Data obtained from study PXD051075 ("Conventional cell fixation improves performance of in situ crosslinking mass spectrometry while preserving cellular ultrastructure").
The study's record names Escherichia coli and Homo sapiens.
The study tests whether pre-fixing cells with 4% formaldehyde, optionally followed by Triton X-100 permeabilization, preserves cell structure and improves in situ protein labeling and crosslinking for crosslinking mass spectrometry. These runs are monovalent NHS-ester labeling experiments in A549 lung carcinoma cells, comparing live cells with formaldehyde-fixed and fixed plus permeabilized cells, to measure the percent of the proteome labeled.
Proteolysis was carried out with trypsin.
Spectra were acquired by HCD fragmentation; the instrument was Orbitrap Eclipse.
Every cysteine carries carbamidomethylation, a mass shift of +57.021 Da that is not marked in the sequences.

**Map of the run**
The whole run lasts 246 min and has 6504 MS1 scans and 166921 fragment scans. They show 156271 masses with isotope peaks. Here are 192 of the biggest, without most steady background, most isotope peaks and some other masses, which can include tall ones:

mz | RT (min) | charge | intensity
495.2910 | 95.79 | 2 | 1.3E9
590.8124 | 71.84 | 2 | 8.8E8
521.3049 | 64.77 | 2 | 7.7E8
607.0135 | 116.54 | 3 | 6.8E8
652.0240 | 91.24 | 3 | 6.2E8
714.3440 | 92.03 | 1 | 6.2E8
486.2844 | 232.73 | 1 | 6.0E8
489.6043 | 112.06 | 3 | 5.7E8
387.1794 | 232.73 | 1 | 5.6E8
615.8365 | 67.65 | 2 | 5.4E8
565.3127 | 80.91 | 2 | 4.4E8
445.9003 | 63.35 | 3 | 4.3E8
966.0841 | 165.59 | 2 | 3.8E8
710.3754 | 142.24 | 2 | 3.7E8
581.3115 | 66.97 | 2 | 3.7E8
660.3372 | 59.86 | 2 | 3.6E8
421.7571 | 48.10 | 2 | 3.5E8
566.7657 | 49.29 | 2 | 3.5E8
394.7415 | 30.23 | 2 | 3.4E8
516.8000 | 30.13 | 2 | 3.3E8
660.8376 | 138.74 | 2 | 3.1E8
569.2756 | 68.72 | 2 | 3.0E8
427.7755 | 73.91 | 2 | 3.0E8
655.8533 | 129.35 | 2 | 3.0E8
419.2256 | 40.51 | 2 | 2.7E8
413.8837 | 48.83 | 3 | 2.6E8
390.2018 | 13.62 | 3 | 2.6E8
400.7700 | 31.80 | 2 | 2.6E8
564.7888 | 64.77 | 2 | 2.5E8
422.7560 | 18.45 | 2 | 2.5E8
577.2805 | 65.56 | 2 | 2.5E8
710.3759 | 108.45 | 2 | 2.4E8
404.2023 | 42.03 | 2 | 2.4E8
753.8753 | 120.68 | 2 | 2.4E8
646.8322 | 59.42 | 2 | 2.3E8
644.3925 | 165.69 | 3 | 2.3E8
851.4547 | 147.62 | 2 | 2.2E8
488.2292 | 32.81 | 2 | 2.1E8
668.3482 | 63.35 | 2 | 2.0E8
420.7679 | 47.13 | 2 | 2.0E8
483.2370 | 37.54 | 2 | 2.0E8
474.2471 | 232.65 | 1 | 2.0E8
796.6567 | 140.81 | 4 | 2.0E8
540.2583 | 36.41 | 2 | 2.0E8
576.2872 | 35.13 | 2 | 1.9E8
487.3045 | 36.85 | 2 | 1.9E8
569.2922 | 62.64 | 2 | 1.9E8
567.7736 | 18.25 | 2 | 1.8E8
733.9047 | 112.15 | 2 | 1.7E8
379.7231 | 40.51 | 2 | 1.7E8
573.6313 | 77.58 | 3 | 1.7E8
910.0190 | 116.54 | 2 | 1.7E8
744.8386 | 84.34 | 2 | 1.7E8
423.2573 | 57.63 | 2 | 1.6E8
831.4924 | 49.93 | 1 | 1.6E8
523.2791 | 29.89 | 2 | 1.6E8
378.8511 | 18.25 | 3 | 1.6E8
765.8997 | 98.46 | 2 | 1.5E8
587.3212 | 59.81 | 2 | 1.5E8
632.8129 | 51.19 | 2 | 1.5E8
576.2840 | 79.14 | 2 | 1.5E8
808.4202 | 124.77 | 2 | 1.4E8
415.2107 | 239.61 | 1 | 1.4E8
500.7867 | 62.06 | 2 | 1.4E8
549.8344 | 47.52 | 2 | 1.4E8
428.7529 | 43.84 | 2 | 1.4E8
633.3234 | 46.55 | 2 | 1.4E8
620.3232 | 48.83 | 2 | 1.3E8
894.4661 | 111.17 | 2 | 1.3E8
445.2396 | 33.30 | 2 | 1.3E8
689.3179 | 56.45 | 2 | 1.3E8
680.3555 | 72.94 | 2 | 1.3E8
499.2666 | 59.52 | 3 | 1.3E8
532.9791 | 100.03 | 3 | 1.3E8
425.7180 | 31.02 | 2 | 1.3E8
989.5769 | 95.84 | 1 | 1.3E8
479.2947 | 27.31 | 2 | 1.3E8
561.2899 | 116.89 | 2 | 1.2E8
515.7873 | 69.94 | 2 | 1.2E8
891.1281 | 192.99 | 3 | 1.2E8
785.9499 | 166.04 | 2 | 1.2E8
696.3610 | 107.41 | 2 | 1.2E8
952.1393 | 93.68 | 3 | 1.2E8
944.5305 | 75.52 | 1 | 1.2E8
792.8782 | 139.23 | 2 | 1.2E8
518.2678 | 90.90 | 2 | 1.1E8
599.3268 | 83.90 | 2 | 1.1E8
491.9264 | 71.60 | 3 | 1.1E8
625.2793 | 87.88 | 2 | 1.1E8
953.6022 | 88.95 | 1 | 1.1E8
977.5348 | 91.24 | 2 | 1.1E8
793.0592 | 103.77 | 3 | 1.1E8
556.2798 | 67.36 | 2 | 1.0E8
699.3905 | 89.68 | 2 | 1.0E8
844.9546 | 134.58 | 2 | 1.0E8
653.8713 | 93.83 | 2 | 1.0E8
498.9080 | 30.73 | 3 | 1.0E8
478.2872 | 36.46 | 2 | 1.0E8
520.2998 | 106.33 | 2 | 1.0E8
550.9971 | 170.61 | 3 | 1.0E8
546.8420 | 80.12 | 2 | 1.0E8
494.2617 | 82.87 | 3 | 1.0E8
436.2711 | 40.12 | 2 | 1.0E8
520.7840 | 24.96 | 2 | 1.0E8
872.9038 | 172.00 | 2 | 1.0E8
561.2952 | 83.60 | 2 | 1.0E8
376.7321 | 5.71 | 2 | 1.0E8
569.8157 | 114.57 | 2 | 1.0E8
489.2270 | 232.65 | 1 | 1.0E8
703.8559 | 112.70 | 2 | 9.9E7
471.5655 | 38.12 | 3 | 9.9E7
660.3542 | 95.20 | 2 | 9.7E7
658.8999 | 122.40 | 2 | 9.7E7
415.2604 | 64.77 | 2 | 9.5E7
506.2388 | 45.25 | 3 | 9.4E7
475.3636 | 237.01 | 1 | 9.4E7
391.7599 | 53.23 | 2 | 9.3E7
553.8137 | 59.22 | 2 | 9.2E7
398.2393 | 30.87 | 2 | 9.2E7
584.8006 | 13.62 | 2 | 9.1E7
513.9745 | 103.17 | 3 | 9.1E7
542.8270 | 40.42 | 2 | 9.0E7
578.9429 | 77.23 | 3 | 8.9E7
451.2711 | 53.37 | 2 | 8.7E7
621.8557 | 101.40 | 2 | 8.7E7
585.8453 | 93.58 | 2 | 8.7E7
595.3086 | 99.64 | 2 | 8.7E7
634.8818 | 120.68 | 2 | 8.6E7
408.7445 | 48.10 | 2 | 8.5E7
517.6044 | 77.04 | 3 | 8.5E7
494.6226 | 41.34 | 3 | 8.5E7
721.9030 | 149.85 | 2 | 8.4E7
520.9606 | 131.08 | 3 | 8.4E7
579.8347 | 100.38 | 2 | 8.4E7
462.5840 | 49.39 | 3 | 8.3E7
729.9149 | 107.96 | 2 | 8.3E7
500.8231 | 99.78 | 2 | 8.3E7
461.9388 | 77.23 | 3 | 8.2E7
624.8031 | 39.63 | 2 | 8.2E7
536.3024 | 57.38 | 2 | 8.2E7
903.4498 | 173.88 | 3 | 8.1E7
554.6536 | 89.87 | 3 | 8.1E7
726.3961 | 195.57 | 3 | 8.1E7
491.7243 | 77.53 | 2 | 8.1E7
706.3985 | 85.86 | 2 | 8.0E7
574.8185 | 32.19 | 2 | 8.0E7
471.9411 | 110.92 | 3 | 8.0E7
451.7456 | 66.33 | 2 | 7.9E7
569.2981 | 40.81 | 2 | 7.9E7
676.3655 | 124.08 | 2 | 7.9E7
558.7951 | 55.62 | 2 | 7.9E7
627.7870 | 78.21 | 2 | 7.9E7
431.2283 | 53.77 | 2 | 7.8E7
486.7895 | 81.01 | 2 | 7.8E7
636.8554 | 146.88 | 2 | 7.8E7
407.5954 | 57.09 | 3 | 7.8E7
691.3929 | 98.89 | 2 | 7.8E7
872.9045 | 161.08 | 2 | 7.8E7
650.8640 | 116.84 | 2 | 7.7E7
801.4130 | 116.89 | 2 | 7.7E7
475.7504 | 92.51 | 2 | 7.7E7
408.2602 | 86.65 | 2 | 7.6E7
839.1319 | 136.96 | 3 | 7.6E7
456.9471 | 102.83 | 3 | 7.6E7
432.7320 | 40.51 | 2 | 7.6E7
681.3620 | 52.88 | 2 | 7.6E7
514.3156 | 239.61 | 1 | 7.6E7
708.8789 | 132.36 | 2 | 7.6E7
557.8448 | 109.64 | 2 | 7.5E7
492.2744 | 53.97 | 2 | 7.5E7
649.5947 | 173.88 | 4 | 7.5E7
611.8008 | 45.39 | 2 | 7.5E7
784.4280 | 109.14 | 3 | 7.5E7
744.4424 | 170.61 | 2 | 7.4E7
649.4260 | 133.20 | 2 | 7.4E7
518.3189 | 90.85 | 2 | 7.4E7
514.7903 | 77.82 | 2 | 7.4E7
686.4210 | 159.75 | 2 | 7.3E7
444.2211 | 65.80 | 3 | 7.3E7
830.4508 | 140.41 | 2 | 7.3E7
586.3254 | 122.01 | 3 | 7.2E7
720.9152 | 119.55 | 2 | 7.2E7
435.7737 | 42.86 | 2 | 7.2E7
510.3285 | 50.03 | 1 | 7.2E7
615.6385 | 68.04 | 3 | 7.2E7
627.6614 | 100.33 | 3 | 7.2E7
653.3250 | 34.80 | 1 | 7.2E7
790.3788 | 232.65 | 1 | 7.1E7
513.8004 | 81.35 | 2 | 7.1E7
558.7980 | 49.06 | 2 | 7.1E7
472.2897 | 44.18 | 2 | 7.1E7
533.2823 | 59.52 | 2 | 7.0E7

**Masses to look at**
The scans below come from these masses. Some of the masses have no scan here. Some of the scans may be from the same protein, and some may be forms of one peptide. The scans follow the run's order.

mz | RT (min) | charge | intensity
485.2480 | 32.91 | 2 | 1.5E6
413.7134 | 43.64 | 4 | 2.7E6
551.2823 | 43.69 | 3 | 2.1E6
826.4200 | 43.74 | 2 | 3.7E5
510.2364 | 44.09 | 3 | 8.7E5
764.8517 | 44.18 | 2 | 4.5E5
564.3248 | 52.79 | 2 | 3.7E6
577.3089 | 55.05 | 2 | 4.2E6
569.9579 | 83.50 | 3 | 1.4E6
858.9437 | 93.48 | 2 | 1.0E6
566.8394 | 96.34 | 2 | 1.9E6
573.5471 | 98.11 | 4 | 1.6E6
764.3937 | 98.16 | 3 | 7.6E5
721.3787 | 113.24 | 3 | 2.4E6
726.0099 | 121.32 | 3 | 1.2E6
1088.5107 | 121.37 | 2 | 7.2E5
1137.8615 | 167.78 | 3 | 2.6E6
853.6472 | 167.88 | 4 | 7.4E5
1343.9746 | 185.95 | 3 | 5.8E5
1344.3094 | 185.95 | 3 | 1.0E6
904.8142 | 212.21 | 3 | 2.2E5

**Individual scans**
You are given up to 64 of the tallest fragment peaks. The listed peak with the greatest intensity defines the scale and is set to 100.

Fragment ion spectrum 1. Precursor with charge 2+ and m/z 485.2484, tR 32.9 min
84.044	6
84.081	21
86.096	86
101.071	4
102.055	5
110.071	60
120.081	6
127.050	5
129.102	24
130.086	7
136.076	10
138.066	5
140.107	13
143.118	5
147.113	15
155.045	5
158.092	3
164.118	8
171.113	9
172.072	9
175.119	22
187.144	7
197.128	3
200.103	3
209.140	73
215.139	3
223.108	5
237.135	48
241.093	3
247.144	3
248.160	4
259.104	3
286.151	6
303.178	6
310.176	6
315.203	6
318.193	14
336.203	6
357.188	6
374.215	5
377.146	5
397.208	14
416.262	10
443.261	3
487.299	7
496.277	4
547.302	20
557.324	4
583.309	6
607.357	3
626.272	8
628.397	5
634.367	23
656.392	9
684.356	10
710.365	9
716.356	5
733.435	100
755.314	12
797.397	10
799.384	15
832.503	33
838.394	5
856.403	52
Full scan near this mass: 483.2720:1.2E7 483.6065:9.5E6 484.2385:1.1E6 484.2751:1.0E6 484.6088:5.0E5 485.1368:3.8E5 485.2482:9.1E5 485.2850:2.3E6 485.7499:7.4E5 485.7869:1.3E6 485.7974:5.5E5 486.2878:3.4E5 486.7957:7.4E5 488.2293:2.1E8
Suggested sequence: IGDTSVSYK (very high, 99%)
Assignments:
Imm-L/I	86.096
y8	856.403
y1-H2O	129.102
Imm-K-NH3	84.081
y1	147.113
y7	799.384
y3	397.208
y6	684.356
Imm-Y	136.076
b2	171.113
y1-NH3	130.086
y2	310.176
y5	583.309
a2	143.118
y8-H2O	838.394
y4	496.277
Probable co-eluting peptide: HVVFIAQR, 2+, precursor 485.29. Ions: y1 175.119, b2 237.135, y2 303.178, b3 336.203, y3 374.215, y4 487.299, y5 634.367, y6 733.435, y7 832.503

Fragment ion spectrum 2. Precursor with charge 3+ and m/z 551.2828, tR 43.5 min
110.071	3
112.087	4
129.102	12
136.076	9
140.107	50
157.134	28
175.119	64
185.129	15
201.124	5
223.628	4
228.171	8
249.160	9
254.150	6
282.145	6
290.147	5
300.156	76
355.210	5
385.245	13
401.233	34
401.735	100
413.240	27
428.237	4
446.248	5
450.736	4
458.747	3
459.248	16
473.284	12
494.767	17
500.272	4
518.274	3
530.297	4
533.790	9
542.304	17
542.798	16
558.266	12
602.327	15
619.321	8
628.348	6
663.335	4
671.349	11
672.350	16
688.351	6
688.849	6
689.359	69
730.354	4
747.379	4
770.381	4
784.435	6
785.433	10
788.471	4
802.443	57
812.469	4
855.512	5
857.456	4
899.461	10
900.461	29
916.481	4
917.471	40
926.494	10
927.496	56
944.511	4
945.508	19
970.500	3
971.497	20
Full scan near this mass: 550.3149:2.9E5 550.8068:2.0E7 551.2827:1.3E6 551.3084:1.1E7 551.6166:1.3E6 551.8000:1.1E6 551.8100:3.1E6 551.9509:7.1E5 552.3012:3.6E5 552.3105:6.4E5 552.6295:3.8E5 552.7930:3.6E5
Suggested sequence: LYKEELEQTYHAK (high, 90%)
Assignments:
y8-H2O	971.497
y1-H2O	129.102
Imm-Y	136.076
a2	249.160
y5	619.321
y11^2+ M+1	688.849
y11^2+	688.351
y2-NH3	201.124
y3	355.210
y6	747.379
b5	663.335
y6-NH3	730.354
y4	518.274
Imm-H	110.071
Probable co-eluting peptide: LADLIERDR, 2+, precursor 550.81. Ions: y1 175.119, b2 185.129, y2 290.147, b3 300.156, b4 413.240, y3 446.248, y7 916.481, b8 926.494

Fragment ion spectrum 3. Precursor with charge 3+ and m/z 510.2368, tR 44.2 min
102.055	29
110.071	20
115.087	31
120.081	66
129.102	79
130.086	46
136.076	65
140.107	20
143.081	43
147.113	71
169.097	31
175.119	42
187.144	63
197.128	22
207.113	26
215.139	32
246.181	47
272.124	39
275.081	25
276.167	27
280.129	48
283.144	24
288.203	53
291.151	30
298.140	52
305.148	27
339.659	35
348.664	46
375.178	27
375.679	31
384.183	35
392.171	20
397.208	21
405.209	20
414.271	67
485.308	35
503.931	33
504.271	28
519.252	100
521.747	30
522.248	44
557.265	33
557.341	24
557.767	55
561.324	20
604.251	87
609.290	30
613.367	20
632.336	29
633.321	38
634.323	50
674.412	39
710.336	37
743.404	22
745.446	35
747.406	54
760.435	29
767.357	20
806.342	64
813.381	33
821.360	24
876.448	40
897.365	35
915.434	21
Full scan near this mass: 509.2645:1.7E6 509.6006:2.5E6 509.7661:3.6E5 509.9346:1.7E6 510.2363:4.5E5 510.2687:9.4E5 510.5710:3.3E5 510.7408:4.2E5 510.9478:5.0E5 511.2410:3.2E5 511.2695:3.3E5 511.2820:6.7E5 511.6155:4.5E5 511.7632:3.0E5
Suggested sequence: KSMYEEEINETR (high, 90%)
Assignments:
y4	519.252
Imm-Y	136.076
y1	175.119
b7	897.365
Imm-E	102.055
y5	632.336
y2	276.167
y3	405.209

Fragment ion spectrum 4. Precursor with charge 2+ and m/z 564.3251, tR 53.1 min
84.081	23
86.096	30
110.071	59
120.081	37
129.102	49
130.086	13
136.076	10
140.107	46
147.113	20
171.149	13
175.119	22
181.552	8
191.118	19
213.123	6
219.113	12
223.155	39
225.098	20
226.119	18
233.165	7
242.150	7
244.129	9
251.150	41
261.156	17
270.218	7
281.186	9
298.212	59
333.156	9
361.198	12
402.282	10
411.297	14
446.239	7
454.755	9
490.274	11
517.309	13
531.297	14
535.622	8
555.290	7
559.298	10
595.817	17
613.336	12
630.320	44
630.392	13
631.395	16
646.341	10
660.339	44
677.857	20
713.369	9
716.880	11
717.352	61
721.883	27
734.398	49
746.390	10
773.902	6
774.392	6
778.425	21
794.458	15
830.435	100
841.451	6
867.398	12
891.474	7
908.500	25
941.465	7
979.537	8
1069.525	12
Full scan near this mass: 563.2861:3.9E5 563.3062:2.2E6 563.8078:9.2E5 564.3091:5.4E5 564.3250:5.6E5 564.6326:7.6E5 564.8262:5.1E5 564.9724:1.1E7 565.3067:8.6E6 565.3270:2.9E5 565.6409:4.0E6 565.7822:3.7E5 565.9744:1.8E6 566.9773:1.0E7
Suggested sequence: LK(prop)LSPSPSSR (high, 90%)
Assignments:
y8	830.435
y7	717.352
b2	298.212
y6	630.320
Imm-L/I	86.096
y1	175.119
b3	411.297
b2-NH3	281.186
a2	270.218
y4	446.239

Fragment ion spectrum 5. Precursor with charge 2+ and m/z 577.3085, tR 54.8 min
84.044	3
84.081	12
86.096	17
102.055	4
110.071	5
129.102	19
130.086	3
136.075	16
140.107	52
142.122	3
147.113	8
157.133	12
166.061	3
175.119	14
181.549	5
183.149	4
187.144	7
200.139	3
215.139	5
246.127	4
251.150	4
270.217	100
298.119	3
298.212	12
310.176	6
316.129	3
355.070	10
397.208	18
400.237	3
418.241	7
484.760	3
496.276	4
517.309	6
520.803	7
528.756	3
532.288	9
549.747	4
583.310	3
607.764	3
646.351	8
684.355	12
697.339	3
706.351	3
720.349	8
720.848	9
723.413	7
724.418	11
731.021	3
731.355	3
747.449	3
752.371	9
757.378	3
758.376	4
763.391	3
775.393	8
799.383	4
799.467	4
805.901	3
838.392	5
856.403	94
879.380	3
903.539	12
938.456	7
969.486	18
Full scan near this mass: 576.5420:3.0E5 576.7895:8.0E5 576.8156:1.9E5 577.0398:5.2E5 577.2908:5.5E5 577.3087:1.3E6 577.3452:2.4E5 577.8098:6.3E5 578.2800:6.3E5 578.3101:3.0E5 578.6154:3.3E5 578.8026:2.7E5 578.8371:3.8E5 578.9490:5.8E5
Compared with scan 1, this peptide measures about 184.12 Da heavier. The peaks in common include scan 1's y1, y2, y3, y4, y5, y6, y7 and y8.
Suggested sequence: K(prop)IGDTSVSYK (high, 90%)
Assignments:
a2	270.217
y8	856.403
y1-H2O	129.102
y3	397.208
y9	969.486
Imm-L/I	86.096
Imm-Y	136.075
b2	298.212
y6	684.355
Imm-K-NH3	84.081
a1	157.133
y1	147.113
y2	310.176
y8-H2O	838.392
y7	799.383
y4	496.276
y1-NH3	130.086
y5	583.310

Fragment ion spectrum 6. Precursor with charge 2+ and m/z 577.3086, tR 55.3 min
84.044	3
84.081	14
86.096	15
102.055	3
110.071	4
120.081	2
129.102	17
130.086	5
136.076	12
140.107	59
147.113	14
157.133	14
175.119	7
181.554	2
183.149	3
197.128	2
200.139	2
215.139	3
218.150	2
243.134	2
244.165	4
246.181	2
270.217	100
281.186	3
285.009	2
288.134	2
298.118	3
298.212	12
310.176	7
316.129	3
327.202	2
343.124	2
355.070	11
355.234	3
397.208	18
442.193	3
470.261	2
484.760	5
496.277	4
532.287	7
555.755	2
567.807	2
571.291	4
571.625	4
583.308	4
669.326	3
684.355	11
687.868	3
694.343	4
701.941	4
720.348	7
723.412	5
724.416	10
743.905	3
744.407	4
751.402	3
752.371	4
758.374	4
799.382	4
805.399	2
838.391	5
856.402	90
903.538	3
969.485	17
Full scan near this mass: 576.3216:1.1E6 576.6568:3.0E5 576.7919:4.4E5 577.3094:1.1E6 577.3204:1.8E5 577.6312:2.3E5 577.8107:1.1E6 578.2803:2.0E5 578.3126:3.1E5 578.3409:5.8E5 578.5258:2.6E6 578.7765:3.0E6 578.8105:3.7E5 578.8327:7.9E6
Same precursor as scan 5. Shared peaks include scan 5's y2, y3, y4, y5, y6, y7, y8 and y9.
Suggested sequence: K(prop)IGDTSVSYK (high, 90%)
Assignments:
a2	270.217
y8	856.402
y3	397.208
y9	969.485
y1-H2O	129.102
Imm-L/I	86.096
y1	147.113
Imm-K-NH3	84.081
a1	157.133
Imm-Y	136.076
b2	298.212
y6	684.355
y2	310.176
y8-H2O	838.391
y1-NH3	130.086
y7	799.382
y5	583.308
y4	496.277
b2-NH3	281.186
b3	355.234
b4	470.261

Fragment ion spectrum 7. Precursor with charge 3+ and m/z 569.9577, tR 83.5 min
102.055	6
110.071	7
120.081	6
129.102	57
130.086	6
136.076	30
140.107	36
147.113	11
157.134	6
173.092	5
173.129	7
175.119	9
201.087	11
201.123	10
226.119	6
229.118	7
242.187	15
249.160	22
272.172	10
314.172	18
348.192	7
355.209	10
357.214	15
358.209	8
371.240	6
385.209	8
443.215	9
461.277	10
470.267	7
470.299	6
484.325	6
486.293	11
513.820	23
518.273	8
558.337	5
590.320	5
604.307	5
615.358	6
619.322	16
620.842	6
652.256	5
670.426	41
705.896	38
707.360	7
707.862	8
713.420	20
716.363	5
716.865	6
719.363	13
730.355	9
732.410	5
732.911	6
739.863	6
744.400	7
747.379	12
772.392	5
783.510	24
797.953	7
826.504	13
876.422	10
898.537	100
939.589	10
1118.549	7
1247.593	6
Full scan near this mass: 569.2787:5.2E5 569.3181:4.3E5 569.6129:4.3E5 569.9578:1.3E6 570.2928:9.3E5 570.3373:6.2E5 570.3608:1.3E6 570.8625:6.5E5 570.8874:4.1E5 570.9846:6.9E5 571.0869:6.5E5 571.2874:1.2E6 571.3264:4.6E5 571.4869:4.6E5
Relative to scan 2, this peptide measures about 56.02 Da heavier. The peaks in common include scan 2's y3, y4, y5 and y6. Shifted by that mass, divided by the ion's charge: that scan's b5 to 719.363, y11^2+ to 716.363.
Suggested sequence: LYK(prop)EELEQTYHAK (high, 90%)
Assignments:
y1-H2O	129.102
Imm-Y	136.076
a2	249.160
y5	619.322
b5	719.363
y6	747.379
y1	147.113
b3	461.277
y2-NH3	201.123
y3	355.209
y7	876.422
y6-NH3	730.355
int. K(prop)EE	443.215
y11-H2O^2+ M+1	707.862
y4	518.273
y11-H2O^2+	707.360
y9	1118.549
Imm-H	110.071
Imm-E	102.055
y10	1247.593
y1-NH3	130.086
y11^2+ M+1	716.865
y11^2+	716.363
b4	590.320

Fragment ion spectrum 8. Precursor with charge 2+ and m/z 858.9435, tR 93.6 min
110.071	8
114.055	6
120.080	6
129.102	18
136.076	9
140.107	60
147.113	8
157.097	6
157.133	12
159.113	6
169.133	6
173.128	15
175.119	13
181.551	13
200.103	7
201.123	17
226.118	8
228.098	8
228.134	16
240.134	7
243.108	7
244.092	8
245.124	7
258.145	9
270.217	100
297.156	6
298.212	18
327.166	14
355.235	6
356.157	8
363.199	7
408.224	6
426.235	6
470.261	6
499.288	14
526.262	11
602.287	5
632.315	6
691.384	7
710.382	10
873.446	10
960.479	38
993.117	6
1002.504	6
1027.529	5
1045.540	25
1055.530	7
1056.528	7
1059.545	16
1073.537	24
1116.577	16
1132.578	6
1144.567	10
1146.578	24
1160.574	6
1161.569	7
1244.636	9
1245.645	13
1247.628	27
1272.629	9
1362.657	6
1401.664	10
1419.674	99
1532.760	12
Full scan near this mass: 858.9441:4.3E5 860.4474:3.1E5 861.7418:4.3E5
Against scan 6, this peptide measures about 563.27 Da heavier. Recurring here: that scan's b2, b3 and b4. Moved by the same mass: scan 6's y1 to 710.382 (y5 here), y2 to 873.446 (y6 here), y3 to 960.479 (y7 here), y4 to 1059.545 (y8 here), y5 to 1146.578 (y9 here).
Suggested sequence: K(prop)IGDTSVSYK(prop)YTSR (high, 85%)
Assignments:
a2	270.217
y12	1419.674
y7	960.479
y10	1247.628
y9	1146.578
b2	298.212
y8	1059.545
y1	175.119
y13	1532.760
a1	157.133
y4	526.262
y6	873.446
y12-H2O	1401.664
y5	710.382
Imm-Y	136.076
y2-NH3	245.124
y3	363.199
b3	355.235
y11	1362.657
b4	470.261

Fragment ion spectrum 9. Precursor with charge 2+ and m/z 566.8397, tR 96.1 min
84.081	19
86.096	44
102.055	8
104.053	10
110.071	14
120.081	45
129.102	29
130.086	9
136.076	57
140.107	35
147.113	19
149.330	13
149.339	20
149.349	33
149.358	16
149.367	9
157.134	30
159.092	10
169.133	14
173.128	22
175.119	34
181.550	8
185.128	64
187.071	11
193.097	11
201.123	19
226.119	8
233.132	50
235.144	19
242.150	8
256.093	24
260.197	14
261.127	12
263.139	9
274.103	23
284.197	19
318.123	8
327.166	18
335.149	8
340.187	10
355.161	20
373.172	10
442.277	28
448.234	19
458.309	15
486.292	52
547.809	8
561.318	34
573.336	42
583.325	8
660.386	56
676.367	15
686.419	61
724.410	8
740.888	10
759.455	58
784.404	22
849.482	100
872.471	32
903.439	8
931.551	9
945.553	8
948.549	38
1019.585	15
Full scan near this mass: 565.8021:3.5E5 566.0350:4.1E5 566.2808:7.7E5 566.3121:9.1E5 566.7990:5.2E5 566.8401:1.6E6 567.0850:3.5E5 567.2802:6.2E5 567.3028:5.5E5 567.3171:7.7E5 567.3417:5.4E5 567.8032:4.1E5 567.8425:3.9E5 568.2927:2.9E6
Suggested sequence: LAVYIDK(prop)VR (high, 90%)
Assignments:
y6	849.482
b2	185.128
y5	686.419
Imm-Y	136.076
Imm-L/I	86.096
y4	573.336
y7	948.549
y1	175.119
a2	157.134
b3	284.197
y8	1019.585
y3	458.309

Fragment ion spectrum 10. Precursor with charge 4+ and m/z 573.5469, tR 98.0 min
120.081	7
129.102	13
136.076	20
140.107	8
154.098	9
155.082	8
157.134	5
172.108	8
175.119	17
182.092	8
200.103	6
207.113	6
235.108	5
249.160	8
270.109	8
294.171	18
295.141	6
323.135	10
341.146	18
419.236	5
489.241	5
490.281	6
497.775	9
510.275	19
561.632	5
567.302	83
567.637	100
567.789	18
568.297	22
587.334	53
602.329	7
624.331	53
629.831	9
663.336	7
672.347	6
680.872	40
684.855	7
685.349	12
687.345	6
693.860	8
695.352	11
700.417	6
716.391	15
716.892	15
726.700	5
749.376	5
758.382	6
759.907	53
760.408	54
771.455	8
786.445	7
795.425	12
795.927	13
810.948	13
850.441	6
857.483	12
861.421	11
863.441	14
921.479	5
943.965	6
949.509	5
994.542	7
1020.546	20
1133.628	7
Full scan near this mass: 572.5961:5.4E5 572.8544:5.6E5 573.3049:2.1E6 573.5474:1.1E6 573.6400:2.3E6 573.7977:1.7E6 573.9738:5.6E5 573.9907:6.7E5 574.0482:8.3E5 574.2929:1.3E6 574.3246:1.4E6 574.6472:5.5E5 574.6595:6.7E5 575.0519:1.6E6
Suggested sequence: LYKEELEQTYHAK(prop)LENAR (high, 90%)
Assignments:
Imm-Y	136.076
b9^2+	567.789
y1	175.119
y11-NH3^2+	685.349
y7	857.483
y10^2+	629.831
y8^2+	497.775
a2	249.160
y11^2+	693.860
y6	786.445
y11-H2O^2+	684.855
y8	994.542
b5	663.336
y5	602.329
y16^3+	672.347
y15^2+	943.965
y12^2+	758.382
y17^3+	726.700
y4	489.241
y12-H2O^2+	749.376

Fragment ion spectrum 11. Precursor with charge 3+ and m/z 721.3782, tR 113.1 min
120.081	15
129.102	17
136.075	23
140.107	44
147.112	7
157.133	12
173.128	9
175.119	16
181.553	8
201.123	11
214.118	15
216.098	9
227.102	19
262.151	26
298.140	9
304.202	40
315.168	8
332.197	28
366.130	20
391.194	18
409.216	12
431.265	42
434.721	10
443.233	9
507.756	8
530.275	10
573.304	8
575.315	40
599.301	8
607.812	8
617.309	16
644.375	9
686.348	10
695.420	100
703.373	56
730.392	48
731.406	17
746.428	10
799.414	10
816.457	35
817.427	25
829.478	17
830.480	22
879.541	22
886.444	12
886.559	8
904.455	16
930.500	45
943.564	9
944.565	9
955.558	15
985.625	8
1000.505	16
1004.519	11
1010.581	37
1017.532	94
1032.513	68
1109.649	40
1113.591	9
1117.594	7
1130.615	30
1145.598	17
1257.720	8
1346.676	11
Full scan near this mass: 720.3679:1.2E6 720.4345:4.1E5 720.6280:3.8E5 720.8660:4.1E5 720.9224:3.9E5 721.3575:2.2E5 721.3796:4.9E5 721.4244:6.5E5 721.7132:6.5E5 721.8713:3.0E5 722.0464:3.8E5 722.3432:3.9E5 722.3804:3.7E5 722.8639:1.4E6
Suggested sequence: MRIESLSSQLSNLQK(prop)ESR (high, 90%)
Assignments:
y8	1017.532
b9	1032.513
y5	703.373
b6	730.392
y7	930.500
y4	575.315
y6	816.457
y9	1130.615
y2	262.151
b7	817.427
y3	391.194
b10	1145.598
y1	175.119
y8-NH3	1000.505
b8	904.455
b5	617.309
b8-H2O	886.444
b7^2+	409.216
a9	1004.519
b3^2+	201.123
b12	1346.676
b7-H2O	799.414
b4	530.275
y5-NH3	686.348
y9-NH3	1113.591
int. SQ	216.098
b9-H2O^2+	507.756
int. LSN	315.168
b11-H2O^2+	607.812
b5-H2O	599.301
b10^2+	573.304

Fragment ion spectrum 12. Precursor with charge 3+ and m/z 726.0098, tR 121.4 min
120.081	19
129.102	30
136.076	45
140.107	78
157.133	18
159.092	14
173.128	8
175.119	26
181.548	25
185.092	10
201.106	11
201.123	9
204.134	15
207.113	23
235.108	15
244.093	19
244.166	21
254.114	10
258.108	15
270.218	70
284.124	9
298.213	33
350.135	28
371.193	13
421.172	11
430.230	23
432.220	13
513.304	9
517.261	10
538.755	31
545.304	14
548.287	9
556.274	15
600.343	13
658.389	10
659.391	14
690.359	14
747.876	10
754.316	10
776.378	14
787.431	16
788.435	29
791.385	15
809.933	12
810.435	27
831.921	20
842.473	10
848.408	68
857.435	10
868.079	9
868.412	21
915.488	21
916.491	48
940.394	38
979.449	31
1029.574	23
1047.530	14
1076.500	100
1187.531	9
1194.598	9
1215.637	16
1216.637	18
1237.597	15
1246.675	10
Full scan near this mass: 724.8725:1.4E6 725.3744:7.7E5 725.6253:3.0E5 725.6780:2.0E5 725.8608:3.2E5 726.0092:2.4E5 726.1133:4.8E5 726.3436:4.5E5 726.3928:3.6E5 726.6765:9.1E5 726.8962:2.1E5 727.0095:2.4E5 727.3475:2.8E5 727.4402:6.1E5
Suggested sequence: LK(prop)NTSEQDQPMGGWEMIR (high, 90%)
Assignments:
y9	1076.500
a2	270.218
y7	848.408
b2	298.213
y9^2+	538.755
y8	979.449
y1	175.119
y6	791.385
Imm-W	159.092
b7	857.435
b4	513.304
y10-NH3	1187.531
y4	548.287

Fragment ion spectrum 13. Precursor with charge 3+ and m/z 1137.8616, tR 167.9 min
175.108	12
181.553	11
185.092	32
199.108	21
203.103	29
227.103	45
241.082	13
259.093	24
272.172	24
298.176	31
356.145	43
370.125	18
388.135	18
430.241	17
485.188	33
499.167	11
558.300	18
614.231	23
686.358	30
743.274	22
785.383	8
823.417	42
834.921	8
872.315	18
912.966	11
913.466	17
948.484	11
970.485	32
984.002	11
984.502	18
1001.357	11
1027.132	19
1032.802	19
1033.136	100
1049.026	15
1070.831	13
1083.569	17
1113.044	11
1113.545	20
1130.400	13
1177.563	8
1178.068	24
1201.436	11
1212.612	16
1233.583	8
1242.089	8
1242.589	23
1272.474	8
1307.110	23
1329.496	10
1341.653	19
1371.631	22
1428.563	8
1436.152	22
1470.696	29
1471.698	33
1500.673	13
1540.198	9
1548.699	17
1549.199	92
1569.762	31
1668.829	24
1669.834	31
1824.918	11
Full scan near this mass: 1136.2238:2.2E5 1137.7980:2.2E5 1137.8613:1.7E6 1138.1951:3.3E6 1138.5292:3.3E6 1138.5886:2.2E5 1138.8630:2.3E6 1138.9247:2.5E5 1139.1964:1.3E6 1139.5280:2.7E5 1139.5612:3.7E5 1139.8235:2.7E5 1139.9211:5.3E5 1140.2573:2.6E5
Suggested sequence: TTIPEEEEEEEEAAGVVVEEELFHQQGTPR (very high, 99%)
Assignments:
int. PEE	356.145
y7	823.417
int. PEEE	485.188
y12 M+1	1471.698
y8	970.485
b2-H2O	185.092
b3-H2O	298.176
y13	1569.762
y14 M+1	1669.834
y6	686.358
y12	1470.696
b2	203.103
y14	1668.829
y2	272.172
int. PEEEE	614.231
int. PEEEEE	743.274
y20^2+ M+1	1113.545
y27^3+	1032.802
y11	1341.653
int. EEE-H2O	370.125
y18^2+ M+1	984.502
int. EEE	388.135
y5	558.300
y4	430.241
y16^2+ M+1	913.466
y9	1083.569
y27^2+	1548.699
y10	1212.612
a2	175.108
y16^2+	912.966
y17^2+	948.484
y20^2+	1113.044
y16	1824.918
y18^2+	984.002
y27-NH3^2+	1540.198
y14^2+	834.921
y21^2+	1177.563
y13^2+	785.383
y22^2+	1242.089
y22-NH3^2+	1233.583

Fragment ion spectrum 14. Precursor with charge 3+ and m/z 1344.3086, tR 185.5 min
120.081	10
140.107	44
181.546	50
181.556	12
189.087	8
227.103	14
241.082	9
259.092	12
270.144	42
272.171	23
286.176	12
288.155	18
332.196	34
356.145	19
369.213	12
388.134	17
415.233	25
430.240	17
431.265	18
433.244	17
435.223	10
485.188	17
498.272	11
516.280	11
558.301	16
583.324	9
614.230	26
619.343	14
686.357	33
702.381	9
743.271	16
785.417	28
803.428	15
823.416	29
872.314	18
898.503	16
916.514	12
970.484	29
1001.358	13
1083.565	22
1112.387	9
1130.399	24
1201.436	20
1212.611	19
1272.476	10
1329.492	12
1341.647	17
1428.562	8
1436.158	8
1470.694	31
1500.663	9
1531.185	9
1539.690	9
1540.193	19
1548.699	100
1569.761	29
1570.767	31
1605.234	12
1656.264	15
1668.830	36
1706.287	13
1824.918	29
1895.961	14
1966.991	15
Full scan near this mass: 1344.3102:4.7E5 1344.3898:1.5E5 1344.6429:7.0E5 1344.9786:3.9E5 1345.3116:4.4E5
Suggested sequence: STVFK(prop)TTIPEEEEEEEEAAGVVVEEELFHQQGTPR via the M+1 peak (high, 90%)
Assignments:
y27^2+	1548.699
b3-H2O	270.144
y14	1668.830
int. FK(prop)	332.196
y6	686.357
y13 M+1	1570.767
y12	1470.694
y13	1569.761
y7	823.416
y8	970.484
y16	1824.918
int. PEEEE	614.230
int. FK(prop)T-H2O	415.233
y2	272.171
y9	1083.565
y27-NH3^2+	1540.193
int. PEE	356.145
y10	1212.611
b3	288.155
int. VFK(prop)	431.265
int. EEE	388.134
y4	430.240
int. PEEE	485.188
int. FK(prop)T	433.244
y11	1341.647
y5	558.301
int. PEEEEE	743.271
y18	1966.991
b7-H2O	803.428
y17	1895.961
b5	619.343
int. PE	227.103
y30^2+	1706.287
int. K(prop)T	286.176
int. EE	259.092
y28^2+	1605.234
b8-H2O	916.514
b4	435.223
Imm-F	120.081
y27-H2O^2+	1539.690
int. EE-H2O	241.082
b6-H2O	702.381
b2	189.087

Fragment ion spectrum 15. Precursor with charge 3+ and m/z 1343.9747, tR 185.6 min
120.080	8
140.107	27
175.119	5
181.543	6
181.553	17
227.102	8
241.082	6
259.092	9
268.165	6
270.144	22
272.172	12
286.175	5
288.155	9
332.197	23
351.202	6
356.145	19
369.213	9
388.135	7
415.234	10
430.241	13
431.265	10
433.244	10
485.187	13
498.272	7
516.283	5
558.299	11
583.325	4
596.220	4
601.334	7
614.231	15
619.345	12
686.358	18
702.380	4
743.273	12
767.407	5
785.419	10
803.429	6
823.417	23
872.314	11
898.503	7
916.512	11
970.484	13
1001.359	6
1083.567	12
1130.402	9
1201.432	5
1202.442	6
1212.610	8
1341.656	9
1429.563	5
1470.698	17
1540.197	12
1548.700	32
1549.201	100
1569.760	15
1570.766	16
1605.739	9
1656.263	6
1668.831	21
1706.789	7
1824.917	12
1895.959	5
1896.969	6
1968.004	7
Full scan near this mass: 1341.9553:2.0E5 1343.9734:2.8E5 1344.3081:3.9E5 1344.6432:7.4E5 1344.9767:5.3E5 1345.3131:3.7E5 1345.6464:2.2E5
Relative to scan 13, the neutral mass is about 618.34 Da heavier. The peaks in common include that scan's y9, y10, y11, y12, y13, y14, y16 and y27^2+.
Suggested sequence: STVFK(prop)TTIPEEEEEEEEAAGVVVEEELFHQQGTPR (high, 90%)
Assignments:
y27^2+ M+1	1549.201
y27^2+	1548.700
int. FK(prop)	332.197
y7	823.417
b3-H2O	270.144
y14	1668.831
int. PEE	356.145
y6	686.358
y12	1470.698
y13 M+1	1570.766
int. PEEEE	614.231
y13	1569.760
y8	970.484
y4	430.241
int. PEEE	485.187
y16	1824.917
y9	1083.567
y2	272.172
b5	619.345
int. PEEEEE	743.273
y27-NH3^2+	1540.197
y5	558.299
b8-H2O	916.512
int. FK(prop)T-H2O	415.234
int. FK(prop)T	433.244
int. VFK(prop)	431.265
b3	288.155
int. EE	259.092
y11	1341.656
y10	1212.610
int. PE	227.102
Imm-F	120.080
int. EEE	388.135
b5-H2O	601.334
int. EE-H2O	241.082
y17 M+1	1896.969
b7-H2O	803.429
int. K(prop)T-H2O	268.165
int. K(prop)T	286.175
y17	1895.959
y1	175.119
b6-H2O	702.380

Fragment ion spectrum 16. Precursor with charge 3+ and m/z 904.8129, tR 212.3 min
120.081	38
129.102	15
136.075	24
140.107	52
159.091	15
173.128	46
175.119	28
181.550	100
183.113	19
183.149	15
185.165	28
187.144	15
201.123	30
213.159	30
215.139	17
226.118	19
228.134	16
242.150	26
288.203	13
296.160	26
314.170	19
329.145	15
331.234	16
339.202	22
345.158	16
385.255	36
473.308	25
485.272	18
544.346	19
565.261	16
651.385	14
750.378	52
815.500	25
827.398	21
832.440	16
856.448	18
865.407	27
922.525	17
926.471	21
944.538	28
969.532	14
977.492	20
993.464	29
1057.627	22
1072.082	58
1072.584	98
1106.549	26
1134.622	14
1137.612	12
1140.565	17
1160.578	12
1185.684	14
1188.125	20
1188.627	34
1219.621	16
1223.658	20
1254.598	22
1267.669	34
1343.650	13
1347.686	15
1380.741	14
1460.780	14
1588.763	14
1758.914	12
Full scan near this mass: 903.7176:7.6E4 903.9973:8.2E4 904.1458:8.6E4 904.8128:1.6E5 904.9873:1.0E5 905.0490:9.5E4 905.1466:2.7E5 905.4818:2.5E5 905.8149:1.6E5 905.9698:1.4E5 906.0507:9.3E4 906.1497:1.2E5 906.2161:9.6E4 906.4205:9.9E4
Suggested sequence: SLEGDLEDLKDQIAQLEASLAAAK(prop)K (very low, 35%); or SLEGDLEDLKDQIAQLEASLAAAKK(prop) (very low, 5%)
Assignments (first sequence):
a2	173.128
b2	201.123
y9	944.538
y8	815.500
y4	473.308
y10	1057.627
y5	544.346
b2-H2O	183.113
y2	331.234
y1-H2O	129.102
y11	1185.684

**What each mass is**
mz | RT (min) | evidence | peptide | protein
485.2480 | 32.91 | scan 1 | IGDTSVSYK | LMNB1
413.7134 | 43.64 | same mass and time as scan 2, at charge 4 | LYKEELEQTYHAK | LMNB1
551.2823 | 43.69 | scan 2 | LYKEELEQTYHAK | LMNB1
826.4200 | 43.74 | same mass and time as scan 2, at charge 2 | LYKEELEQTYHAK | LMNB1
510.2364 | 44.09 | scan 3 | KSMYEEEINETR | LMNB1
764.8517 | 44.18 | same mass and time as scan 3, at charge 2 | KSMYEEEINETR | LMNB1
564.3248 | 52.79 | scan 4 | LK(prop)LSPSPSSR | LMNB1 (or a close relative)
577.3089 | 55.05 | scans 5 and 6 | K(prop)IGDTSVSYK | LMNB1
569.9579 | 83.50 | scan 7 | LYK(prop)EELEQTYHAK | LMNB1
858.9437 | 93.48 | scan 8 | K(prop)IGDTSVSYK(prop)YTSR | LMNB1
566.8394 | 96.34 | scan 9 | LAVYIDK(prop)VR | LMNB1
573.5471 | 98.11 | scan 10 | LYKEELEQTYHAK(prop)LENAR | LMNB1
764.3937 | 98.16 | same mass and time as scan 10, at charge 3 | LYKEELEQTYHAK(prop)LENAR | LMNB1
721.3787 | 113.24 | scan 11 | MRIESLSSQLSNLQK(prop)ESR | LMNB1
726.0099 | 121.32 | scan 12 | LK(prop)NTSEQDQPMGGWEMIR | LMNB1
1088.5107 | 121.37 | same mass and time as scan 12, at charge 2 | LK(prop)NTSEQDQPMGGWEMIR | LMNB1
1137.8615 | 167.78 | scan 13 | TTIPEEEEEEEEAAGVVVEEELFHQQGTPR | LMNB1
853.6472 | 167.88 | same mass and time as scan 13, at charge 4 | TTIPEEEEEEEEAAGVVVEEELFHQQGTPR | LMNB1
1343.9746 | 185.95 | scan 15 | STVFK(prop)TTIPEEEEEEEEAAGVVVEEELFHQQGTPR | LMNB1
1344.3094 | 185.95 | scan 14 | STVFK(prop)TTIPEEEEEEEEAAGVVVEEELFHQQGTPR via the M+1 peak | LMNB1
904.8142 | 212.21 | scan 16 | SLEGDLEDLKDQIAQLEASLAAAK(prop)K (only a guess) | LMNB1, if the peptide is right

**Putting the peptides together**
- Scans 1, 2, 3, 4, 5, 6, 7, 8, 9, 10, 11, 12, 13, 14 and 15: 12 peptides of Lamin-B1 (LMNB1, P20700). These scans cover residues 43-51, 209-220, 259-276, 298-315, 388-397, 456-487 and 543-577 of its 586 residues. 1 of the peptides could also come from a close relative. Scan 16 may belong here too.